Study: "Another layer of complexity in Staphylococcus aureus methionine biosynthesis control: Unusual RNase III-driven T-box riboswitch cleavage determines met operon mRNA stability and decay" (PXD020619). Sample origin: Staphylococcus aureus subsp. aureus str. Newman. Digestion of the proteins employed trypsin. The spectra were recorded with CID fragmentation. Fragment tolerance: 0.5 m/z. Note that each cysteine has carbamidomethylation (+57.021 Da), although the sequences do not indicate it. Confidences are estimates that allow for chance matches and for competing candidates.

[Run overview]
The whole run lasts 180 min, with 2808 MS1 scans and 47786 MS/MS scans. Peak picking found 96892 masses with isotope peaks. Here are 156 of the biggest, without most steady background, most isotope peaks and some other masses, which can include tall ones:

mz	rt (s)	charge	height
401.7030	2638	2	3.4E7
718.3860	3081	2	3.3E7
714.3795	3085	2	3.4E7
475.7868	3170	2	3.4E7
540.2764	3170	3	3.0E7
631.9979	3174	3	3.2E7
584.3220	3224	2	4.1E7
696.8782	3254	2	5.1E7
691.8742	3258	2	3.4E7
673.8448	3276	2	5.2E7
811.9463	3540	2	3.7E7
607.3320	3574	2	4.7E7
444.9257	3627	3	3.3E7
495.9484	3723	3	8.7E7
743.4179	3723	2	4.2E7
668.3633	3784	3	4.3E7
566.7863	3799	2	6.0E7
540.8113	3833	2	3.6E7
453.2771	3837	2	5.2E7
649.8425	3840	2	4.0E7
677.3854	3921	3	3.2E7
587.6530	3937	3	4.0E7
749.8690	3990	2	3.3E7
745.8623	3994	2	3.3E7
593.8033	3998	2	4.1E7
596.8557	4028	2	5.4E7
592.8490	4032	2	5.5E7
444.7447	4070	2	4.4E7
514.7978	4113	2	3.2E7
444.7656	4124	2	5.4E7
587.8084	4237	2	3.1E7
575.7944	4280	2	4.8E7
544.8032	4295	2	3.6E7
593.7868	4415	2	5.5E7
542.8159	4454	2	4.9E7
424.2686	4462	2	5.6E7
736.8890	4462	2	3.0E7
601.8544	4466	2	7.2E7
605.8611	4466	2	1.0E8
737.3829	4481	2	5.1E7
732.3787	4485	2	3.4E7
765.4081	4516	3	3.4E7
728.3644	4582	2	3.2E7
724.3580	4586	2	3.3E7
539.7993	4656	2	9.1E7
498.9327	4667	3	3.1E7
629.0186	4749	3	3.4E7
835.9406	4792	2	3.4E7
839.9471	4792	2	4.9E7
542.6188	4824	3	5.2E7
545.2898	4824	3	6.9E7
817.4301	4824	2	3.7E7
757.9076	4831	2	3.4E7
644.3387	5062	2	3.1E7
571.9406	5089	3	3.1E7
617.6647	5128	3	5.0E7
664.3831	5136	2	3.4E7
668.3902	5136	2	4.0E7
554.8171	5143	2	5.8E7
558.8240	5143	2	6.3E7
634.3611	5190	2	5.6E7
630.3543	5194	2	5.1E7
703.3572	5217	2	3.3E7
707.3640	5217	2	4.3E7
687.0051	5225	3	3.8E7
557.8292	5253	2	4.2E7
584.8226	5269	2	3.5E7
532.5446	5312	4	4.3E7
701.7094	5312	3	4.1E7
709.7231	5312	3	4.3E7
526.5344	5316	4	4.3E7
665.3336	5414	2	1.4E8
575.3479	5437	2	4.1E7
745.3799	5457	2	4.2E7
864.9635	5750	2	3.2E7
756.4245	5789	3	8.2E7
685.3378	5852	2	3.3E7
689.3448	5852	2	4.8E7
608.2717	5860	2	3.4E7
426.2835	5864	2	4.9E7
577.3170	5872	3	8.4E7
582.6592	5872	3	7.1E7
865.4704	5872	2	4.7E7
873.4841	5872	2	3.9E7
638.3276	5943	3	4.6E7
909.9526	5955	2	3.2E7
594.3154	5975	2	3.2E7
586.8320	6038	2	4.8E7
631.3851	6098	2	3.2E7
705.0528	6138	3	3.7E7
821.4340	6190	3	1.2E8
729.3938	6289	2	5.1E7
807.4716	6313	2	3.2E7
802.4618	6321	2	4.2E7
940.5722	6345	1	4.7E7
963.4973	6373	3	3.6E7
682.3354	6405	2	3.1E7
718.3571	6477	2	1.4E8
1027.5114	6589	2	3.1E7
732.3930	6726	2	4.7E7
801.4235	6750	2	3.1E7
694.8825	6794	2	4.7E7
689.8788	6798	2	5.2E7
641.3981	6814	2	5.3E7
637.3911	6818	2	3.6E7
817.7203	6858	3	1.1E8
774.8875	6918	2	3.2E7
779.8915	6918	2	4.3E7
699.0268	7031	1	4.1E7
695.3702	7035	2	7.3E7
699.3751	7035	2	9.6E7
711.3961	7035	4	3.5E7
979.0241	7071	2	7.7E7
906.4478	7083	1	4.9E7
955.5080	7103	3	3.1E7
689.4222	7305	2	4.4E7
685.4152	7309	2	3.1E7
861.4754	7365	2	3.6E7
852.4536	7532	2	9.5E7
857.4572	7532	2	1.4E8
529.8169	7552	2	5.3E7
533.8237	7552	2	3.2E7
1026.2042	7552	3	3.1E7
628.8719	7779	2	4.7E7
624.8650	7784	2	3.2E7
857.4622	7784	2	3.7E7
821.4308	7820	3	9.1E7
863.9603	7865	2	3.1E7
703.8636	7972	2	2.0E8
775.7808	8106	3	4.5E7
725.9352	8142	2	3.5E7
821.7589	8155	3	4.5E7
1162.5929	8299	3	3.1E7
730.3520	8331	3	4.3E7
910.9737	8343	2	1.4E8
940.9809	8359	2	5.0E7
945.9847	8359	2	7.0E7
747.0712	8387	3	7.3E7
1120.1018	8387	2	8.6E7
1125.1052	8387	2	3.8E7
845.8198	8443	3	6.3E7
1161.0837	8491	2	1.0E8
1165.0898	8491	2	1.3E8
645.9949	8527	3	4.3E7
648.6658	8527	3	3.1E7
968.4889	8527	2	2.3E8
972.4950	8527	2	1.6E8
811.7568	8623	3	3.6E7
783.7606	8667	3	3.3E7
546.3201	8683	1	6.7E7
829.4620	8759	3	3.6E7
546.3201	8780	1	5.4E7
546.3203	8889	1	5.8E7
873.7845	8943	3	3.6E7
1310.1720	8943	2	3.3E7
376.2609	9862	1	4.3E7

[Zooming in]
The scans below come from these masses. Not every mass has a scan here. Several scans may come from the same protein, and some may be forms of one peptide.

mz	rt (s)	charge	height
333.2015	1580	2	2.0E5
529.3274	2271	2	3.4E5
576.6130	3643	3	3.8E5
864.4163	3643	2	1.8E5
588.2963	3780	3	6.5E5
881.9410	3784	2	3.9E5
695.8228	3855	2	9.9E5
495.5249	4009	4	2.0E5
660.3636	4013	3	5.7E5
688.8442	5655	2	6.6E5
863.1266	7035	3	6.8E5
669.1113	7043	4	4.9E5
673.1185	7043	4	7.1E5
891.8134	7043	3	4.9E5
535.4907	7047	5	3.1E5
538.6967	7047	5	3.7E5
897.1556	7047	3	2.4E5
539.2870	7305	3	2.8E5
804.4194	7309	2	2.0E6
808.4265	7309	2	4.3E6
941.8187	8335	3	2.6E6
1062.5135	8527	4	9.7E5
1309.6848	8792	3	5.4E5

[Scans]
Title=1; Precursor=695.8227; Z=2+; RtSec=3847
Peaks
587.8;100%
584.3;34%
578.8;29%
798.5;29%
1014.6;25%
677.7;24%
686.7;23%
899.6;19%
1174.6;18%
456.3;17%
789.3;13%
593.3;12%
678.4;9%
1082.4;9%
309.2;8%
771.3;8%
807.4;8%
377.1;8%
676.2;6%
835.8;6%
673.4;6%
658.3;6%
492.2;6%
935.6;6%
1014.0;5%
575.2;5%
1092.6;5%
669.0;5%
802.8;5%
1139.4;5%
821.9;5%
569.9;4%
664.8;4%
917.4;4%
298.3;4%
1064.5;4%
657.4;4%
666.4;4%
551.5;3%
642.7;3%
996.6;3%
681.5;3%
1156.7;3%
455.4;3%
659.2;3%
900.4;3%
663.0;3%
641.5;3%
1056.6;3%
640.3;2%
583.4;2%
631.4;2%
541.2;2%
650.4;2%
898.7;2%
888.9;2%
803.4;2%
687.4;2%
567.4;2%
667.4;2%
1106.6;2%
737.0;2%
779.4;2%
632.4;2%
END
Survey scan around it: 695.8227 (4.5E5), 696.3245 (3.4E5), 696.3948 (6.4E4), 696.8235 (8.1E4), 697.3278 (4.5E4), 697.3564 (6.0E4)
Best candidate: SECDTTIQFGPK(+8), 0.99
Fragment annotation: [(309.2, "y3"), (377.1, "b3"), (456.3, "y4"), (492.2, "b4"), (567.4, "y5-NH3"), (575.2, "b5-H2O"), (584.3, "y5"), (587.8, "y10++"), (593.3, "b5"), (676.2, "b6-H2O"), (686.7, "prec-H2O++"), (789.3, "b7-H2O"), (798.5, "y7"), (807.4, "b7"), (899.6, "y8"), (900.4, "y8 13C"), (917.4, "b8-H2O"), (935.6, "b8"), (996.6, "y9-H2O"), (1014.6, "y9"), (1064.5, "b9-H2O"), (1082.4, "b9"), (1174.6, "y10")]

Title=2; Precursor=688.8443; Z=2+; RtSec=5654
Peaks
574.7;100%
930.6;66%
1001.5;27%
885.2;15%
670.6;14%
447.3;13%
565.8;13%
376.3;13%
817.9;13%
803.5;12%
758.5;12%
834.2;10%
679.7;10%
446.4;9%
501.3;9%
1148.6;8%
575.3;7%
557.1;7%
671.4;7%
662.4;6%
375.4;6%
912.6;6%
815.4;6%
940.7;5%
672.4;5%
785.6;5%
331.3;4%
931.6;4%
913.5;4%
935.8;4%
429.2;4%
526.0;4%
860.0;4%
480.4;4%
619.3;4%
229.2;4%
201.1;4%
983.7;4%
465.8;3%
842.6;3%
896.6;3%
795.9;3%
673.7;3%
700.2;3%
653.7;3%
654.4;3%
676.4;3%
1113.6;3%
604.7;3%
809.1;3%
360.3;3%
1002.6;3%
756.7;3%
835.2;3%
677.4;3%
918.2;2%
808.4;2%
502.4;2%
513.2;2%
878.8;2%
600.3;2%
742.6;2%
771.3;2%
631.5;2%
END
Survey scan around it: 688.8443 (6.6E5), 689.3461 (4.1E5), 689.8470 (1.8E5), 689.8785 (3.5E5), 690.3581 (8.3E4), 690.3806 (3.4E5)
Best candidate: DIFAN(deam)GAIQAAER, 0.99
Fragment annotation: [(229.2, "b2"), (375.4, "y3"), (376.3, "b3"), (446.4, "y4"), (447.3, "b4"), (465.8, "y9++"), (501.3, "y10++"), (565.8, "y11-H2O++"), (574.7, "y11++"), (619.3, "b6"), (631.5, "y12++"), (662.4, "a7"), (679.7, "prec-H2O++"), (758.5, "y7"), (803.5, "b8"), (930.6, "y9"), (931.6, "b9"), (1001.5, "y10"), (1148.6, "y11")]

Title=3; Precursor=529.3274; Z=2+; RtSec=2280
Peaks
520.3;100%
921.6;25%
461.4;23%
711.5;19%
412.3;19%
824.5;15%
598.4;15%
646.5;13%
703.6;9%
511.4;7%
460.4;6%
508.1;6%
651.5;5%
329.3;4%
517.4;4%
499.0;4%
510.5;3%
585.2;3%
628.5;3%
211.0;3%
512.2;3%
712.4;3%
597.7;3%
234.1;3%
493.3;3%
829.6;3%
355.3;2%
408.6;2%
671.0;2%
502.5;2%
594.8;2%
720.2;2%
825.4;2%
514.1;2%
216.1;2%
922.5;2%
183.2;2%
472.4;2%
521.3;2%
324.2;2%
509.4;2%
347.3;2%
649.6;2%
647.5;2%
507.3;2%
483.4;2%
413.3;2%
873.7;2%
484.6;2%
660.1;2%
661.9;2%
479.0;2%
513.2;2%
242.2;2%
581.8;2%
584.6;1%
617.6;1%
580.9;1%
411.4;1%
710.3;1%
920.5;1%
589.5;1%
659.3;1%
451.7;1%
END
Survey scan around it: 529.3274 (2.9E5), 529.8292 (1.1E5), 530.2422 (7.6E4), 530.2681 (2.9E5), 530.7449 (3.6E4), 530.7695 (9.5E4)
Best candidate: K(+8)PLIADGGIR(+10), 0.99
Fragment annotation: [(329.3, "b3-H2O"), (355.3, "y3"), (412.3, "y4"), (413.3, "y4 13C"), (460.4, "b4"), (461.4, "y9++"), (520.3, "prec-H2O++"), (598.4, "y6"), (628.5, "b6-H2O"), (646.5, "b6"), (647.5, "b6 13C"), (703.6, "b7"), (711.5, "y7"), (712.4, "y7 13C"), (824.5, "y8"), (825.4, "y8 13C"), (921.6, "y9"), (922.5, "y9 13C")]

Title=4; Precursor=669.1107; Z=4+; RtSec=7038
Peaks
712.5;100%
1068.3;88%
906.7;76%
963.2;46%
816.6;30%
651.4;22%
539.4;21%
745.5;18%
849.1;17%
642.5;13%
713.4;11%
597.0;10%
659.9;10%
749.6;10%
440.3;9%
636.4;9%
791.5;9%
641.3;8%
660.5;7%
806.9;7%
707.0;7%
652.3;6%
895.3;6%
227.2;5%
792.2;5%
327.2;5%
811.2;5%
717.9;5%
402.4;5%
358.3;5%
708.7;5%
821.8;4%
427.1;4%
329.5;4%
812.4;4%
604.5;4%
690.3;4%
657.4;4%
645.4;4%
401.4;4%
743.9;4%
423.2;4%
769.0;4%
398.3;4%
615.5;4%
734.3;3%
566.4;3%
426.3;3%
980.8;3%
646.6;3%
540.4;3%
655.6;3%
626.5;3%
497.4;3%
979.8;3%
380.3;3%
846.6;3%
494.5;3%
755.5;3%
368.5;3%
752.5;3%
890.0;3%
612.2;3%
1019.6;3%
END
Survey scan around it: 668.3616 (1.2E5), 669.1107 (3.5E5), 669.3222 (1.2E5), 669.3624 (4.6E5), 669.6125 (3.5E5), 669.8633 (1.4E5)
Best candidate: ILAAAVPLLDDFDIELTEAHHNKK, 0.99
Fragment annotation: [(227.2, "b2"), (440.3, "b5"), (539.4, "b6"), (540.4, "b6 13C"), (636.4, "b7"), (642.5, "y16+++"), (645.4, "y5-H2O"), (712.5, "y18+++"), (717.9, "y12++"), (745.5, "y19+++"), (749.6, "b8"), (791.5, "y13++"), (816.6, "y22+++"), (849.1, "y14++"), (906.7, "y15++"), (963.2, "y16++"), (1019.6, "y17++"), (1068.3, "y18++")]

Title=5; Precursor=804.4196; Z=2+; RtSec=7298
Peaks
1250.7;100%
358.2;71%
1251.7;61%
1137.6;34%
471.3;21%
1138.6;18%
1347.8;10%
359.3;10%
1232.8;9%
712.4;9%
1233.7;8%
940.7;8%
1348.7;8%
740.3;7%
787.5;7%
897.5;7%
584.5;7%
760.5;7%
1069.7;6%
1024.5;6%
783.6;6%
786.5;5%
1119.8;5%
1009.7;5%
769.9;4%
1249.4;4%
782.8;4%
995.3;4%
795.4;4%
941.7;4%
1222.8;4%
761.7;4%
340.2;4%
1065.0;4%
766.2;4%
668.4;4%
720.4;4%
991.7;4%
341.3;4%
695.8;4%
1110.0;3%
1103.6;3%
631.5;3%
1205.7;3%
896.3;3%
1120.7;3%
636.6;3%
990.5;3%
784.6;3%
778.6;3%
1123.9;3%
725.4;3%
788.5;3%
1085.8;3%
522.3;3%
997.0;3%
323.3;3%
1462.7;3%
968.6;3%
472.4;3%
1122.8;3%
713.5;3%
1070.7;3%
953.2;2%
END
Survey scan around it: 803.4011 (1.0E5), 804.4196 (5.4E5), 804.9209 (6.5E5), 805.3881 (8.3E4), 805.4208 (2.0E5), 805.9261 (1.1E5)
Best candidate: IFDYEDIQLIPNK, 0.99
Fragment annotation: [(340.2, "y3-H2O"), (358.2, "y3 or b3-H2O"), (471.3, "y4"), (472.4, "y4 13C"), (584.5, "y5"), (668.4, "b5"), (712.4, "y6"), (713.5, "y6 13C"), (940.7, "y8"), (941.7, "y8 13C"), (1024.5, "b8"), (1069.7, "y9"), (1070.7, "y9 13C"), (1137.6, "b9"), (1138.6, "b9 13C"), (1232.8, "y10"), (1233.7, "y10 13C"), (1250.7, "b10"), (1251.7, "b10 13C"), (1347.8, "b11 or y11")]

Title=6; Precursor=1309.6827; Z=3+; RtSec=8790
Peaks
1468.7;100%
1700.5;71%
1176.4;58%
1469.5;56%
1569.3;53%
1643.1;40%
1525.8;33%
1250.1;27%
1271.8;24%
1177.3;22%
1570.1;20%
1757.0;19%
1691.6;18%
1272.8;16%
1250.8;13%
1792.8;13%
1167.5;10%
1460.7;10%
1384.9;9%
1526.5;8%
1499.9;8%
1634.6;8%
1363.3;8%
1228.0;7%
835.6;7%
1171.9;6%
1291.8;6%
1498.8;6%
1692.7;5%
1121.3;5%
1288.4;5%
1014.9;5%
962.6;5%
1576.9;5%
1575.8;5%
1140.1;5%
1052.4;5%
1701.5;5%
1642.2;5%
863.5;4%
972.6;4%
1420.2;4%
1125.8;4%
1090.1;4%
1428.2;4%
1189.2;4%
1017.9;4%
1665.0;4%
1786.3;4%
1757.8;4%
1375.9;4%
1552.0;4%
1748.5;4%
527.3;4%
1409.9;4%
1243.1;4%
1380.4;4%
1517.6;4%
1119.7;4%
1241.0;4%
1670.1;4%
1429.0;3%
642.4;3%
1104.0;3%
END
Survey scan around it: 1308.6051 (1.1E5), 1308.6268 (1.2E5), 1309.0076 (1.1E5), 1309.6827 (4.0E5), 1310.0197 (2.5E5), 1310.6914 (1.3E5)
Best candidate: GADVAIDFSNPN(deam)LLFPLLDEDFHLPLVVATTGEKEK selected as M+1, 0.80; else GADVAIDFSN(deam)PNLLFPLLDEDFHLPLVVATTGEKEK selected as M+1, 0.10
Fragment annotation under the best match: [(527.3, "b6"), (642.4, "b7"), (863.5, "y8"), (962.6, "y9"), (972.6, "b10-H2O"), (1167.5, "y21-H2O++ or y21-NH3++"), (1176.4, "y21++"), (1250.1, "y22++"), (1271.8, "y12 or b23++"), (1384.9, "y13"), (1420.2, "y25++"), (1468.7, "y26++"), (1525.8, "y27++"), (1569.3, "y28++"), (1575.8, "b15"), (1576.9, "b15 13C"), (1643.1, "y29++"), (1691.6, "y30-H2O++"), (1700.5, "y30++"), (1757.0, "y31++"), (1792.8, "y32++")]

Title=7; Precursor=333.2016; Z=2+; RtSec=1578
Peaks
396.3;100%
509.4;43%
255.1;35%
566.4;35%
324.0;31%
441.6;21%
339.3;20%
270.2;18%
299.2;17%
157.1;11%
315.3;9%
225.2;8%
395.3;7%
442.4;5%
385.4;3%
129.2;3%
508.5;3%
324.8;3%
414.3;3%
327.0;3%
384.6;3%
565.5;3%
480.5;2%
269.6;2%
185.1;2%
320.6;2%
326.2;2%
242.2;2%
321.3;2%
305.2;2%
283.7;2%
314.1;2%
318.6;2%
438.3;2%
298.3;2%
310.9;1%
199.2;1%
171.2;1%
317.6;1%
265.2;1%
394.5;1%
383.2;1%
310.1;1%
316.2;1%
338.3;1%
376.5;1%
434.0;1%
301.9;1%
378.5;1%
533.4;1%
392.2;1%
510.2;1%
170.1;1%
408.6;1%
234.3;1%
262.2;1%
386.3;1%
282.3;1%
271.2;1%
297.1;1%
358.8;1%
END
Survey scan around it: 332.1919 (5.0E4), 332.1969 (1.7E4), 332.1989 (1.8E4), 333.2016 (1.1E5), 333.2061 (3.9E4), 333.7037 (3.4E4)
Best candidate: VGIGPGR(+10), 0.99
Fragment annotation: [(129.2, "a2"), (157.1, "b2"), (185.1, "y1"), (225.2, "y2-NH3"), (255.1, "y5++"), (270.2, "b3"), (299.2, "a4"), (324.0, "prec-H2O++"), (339.3, "y3"), (396.3, "y4"), (509.4, "y5"), (566.4, "y6")]

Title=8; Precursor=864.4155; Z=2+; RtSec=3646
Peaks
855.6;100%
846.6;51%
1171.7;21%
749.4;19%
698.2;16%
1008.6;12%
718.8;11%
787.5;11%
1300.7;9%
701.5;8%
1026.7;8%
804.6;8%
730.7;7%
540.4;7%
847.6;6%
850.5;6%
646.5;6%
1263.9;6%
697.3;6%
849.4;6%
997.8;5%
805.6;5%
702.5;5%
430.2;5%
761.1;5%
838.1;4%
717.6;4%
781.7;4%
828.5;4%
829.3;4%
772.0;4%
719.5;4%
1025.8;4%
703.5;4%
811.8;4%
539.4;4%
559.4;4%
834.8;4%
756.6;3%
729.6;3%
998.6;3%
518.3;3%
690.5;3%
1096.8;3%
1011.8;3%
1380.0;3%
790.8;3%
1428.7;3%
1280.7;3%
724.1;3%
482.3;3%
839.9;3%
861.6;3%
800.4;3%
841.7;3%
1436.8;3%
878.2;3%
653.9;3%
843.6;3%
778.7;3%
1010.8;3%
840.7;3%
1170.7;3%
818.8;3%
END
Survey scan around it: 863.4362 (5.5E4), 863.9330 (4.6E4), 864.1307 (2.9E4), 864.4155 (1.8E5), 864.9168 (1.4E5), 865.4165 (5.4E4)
Best candidate: QYK(+8)EYFGSASEFQK(+8), 0.99
Fragment annotation: [(430.2, "y3"), (539.4, "b4-H2O"), (540.4, "b4-NH3"), (559.4, "y4"), (646.5, "y5"), (717.6, "y6"), (718.8, "y12++"), (787.5, "y7-NH3 or b13++"), (804.6, "y7"), (805.6, "y7 13C"), (843.6, "y8-H2O"), (850.5, "b6-NH3"), (855.6, "prec-H2O++"), (861.6, "y8"), (1008.6, "y9"), (1171.7, "y10"), (1280.7, "b11-H2O"), (1300.7, "y11"), (1428.7, "b12-NH3"), (1436.8, "y12")]

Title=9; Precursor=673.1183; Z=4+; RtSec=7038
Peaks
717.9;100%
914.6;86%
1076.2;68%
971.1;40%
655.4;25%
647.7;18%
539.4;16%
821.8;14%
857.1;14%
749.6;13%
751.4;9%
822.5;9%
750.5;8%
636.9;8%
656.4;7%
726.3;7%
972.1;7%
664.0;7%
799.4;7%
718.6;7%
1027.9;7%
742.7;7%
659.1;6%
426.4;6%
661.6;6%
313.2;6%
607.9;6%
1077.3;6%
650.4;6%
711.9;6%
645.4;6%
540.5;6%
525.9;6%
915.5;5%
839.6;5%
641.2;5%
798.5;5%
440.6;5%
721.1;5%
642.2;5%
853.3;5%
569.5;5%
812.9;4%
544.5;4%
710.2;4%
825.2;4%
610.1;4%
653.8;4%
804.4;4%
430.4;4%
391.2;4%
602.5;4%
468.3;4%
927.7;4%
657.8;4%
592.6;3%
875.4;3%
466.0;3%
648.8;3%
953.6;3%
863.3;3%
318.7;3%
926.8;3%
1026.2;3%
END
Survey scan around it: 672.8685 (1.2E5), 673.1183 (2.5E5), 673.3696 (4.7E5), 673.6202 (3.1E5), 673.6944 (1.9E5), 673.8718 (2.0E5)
Relative to scan 4, this peptide measures about 16.03 Da heavier. The peaks in common include that scan's b6 and b8. Shifted by that mass, divided by the ion's charge: that scan's y14++ to 857.1, y15++ to 914.6, y18++ to 1076.2, y18+++ to 717.9, y22+++ to 821.8.
Best candidate: ILAAAVPLLDDFDIELTEAHHNK(+8)K(+8), 0.90
Fragment annotation: [(539.4, "b6"), (540.5, "b6 13C"), (717.9, "y18+++"), (749.6, "b8"), (821.8, "y22+++"), (857.1, "y14++"), (914.6, "y15++"), (1076.2, "y18++")]

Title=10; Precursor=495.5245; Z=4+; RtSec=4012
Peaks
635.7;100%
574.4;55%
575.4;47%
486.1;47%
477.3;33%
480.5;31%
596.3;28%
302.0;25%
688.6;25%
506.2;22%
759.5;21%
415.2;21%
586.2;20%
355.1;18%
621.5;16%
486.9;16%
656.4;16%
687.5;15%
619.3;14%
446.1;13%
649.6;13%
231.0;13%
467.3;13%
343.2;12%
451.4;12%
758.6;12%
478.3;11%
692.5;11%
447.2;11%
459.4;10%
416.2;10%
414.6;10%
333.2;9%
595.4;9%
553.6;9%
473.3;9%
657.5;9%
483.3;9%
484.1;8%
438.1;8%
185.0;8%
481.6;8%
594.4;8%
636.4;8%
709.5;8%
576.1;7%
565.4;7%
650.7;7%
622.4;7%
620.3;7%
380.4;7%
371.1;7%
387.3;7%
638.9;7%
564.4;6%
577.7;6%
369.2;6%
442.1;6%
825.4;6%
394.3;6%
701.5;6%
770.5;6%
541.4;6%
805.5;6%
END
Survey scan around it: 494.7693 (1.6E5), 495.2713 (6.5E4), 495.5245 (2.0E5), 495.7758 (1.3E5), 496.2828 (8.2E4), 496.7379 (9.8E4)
Best candidate: LAEEK(+8)GHEIVGVIENTPK(+8), 0.99
Fragment annotation: [(185.0, "b2"), (387.3, "b7++"), (467.3, "y4"), (483.3, "y9++"), (586.2, "b11++"), (596.3, "y5"), (619.3, "b6-NH3"), (620.3, "b6-NH3 13C"), (635.7, "b12++"), (636.4, "b6"), (709.5, "y6")]

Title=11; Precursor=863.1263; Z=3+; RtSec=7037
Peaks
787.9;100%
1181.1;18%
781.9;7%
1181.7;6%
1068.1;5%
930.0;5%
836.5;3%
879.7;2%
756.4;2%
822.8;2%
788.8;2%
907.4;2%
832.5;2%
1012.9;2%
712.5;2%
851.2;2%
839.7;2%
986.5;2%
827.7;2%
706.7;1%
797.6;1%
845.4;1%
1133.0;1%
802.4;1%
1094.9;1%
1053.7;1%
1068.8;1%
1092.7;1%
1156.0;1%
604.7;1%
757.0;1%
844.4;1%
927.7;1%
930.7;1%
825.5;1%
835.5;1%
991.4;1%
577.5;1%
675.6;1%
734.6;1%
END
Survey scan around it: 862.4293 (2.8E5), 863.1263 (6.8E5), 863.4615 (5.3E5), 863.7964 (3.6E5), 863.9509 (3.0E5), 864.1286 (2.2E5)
Best candidate: LIPEYITIDIAHGHSDSVINMIK(+8), 0.99
Fragment annotation: [(756.4, "y14-H2O++"), (787.9, "b14++ or y21+++"), (822.8, "y15++"), (930.0, "y17++"), (1068.1, "y19++"), (1181.1, "y21++")]

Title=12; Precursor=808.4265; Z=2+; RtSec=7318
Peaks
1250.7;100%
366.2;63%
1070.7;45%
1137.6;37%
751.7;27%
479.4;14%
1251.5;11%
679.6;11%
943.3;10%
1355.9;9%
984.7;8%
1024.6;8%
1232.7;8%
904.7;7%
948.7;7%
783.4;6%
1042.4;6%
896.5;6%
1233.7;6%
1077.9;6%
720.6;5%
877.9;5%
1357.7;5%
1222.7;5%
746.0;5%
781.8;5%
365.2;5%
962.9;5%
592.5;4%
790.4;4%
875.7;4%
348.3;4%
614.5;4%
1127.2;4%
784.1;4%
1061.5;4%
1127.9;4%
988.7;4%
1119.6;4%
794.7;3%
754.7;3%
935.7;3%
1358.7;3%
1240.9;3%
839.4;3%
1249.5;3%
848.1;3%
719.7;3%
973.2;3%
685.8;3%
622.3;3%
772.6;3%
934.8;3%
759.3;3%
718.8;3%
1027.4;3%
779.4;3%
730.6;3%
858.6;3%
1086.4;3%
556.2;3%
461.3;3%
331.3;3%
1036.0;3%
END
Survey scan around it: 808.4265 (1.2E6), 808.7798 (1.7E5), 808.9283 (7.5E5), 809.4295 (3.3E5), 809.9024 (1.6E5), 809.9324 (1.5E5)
Against scan 5, this peptide measures about 8.01 Da heavier. The peaks in common include scan 5's b8, b9 and b10. Moved by the same mass: that scan's y4 to 479.4, y5 to 592.5, y6 to 720.6, y8 to 948.7, y10 to 1240.9.
Best candidate: IFDYEDIQLIPNK(+8), 0.99
Fragment annotation: [(366.2, "y3"), (461.3, "y4-H2O"), (479.4, "y4"), (592.5, "y5"), (720.6, "y6"), (751.7, "y12++"), (783.4, "b6"), (896.5, "b7"), (948.7, "y8"), (1024.6, "b8"), (1119.6, "b9-H2O"), (1137.6, "b9"), (1232.7, "b10-H2O"), (1240.9, "y10"), (1250.7, "b10"), (1251.5, "b10 13C"), (1355.9, "y11")]

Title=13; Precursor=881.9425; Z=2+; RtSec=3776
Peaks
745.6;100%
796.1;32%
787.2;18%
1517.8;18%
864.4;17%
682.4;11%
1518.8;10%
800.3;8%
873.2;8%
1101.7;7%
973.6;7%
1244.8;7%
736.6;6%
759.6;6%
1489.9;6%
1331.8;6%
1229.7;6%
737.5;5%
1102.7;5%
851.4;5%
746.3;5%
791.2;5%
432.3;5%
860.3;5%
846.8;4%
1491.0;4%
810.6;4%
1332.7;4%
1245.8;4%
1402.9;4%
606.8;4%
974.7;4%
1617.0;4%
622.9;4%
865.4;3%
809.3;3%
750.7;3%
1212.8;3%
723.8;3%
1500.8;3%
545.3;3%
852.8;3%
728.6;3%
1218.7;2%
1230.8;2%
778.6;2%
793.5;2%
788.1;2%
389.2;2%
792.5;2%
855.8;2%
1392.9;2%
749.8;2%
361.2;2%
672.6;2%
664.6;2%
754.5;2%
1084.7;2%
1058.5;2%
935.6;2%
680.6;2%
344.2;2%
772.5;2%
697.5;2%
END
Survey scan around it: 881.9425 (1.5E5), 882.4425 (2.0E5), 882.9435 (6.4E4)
Best candidate: ATTPYQQYQHIADVK, 0.99
Fragment annotation: [(344.2, "y3-NH3"), (361.2, "y3"), (432.3, "y4"), (545.3, "y5"), (664.6, "y6-H2O"), (682.4, "y6"), (745.6, "y12++"), (772.5, "b7-H2O"), (787.2, "y13-H2O++"), (792.5, "y7-H2O"), (793.5, "y7-NH3"), (796.1, "y13++"), (800.3, "b14-H2O++ or b14-NH3++"), (810.6, "y7"), (873.2, "prec-H2O++"), (935.6, "b8-H2O"), (973.6, "y8"), (974.7, "y8 13C"), (1084.7, "y9-NH3"), (1101.7, "y9"), (1102.7, "y9 13C"), (1212.8, "y10-NH3"), (1218.7, "b10"), (1229.7, "y10"), (1230.8, "y10 13C"), (1331.8, "b11"), (1332.7, "b11 13C"), (1392.9, "y11"), (1402.9, "b12"), (1489.9, "y12"), (1491.0, "y12 13C"), (1500.8, "b13-NH3"), (1517.8, "b13"), (1518.8, "b13 13C"), (1617.0, "b14")]

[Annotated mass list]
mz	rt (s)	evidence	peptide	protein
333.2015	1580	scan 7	VGIGPGR(+10)	guaC
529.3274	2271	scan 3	K(+8)PLIADGGIR(+10)	guaC
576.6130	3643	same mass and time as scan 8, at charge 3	QYK(+8)EYFGSASEFQK(+8)	guaC
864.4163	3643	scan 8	QYK(+8)EYFGSASEFQK(+8)	guaC
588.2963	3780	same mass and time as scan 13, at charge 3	ATTPYQQYQHIADVK	dapB
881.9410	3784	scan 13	ATTPYQQYQHIADVK	dapB
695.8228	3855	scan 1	SECDTTIQFGPK(+8)	guaC
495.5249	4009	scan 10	LAEEK(+8)GHEIVGVIENTPK(+8)	dapB
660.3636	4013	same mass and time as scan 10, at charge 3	LAEEK(+8)GHEIVGVIENTPK(+8)	dapB
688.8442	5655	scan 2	DIFAN(deam)GAIQAAER	dapB
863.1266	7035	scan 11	LIPEYITIDIAHGHSDSVINMIK(+8)	guaC
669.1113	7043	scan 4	ILAAAVPLLDDFDIELTEAHHNKK	dapB
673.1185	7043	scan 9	ILAAAVPLLDDFDIELTEAHHNK(+8)K(+8)	dapB
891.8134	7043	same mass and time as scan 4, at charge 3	ILAAAVPLLDDFDIELTEAHHNKK	dapB
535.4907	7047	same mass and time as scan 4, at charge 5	ILAAAVPLLDDFDIELTEAHHNKK	dapB
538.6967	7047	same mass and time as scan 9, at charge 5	ILAAAVPLLDDFDIELTEAHHNK(+8)K(+8)	dapB
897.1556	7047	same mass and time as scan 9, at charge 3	ILAAAVPLLDDFDIELTEAHHNK(+8)K(+8)	dapB
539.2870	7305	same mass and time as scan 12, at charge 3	IFDYEDIQLIPNK(+8)	guaC
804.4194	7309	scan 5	IFDYEDIQLIPNK	guaC
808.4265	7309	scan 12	IFDYEDIQLIPNK(+8)	guaC
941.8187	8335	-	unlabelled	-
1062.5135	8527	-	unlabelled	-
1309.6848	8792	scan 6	GADVAIDFSNPN(deam)LLFPLLDEDFHLPLVVATTGEKEK selected as M+1 (uncertain)	dapB

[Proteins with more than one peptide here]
- Scans 1, 3, 5, 7, 8, 11 and 12: 6 peptides of GMP reductase (guaC, A6QGN9). These scans cover residues 3-15, 22-33, 109-131, 166-172, 201-210 and 249-262 of its 325 residues.
- Scans 2, 4, 6, 9, 10 and 13: 5 peptides of 4-hydroxy-tetrahydrodipicolinate reductase (dapB, A6QGU7). These scans cover residues 18-86, 116-139 and 214-226 of its 240 residues.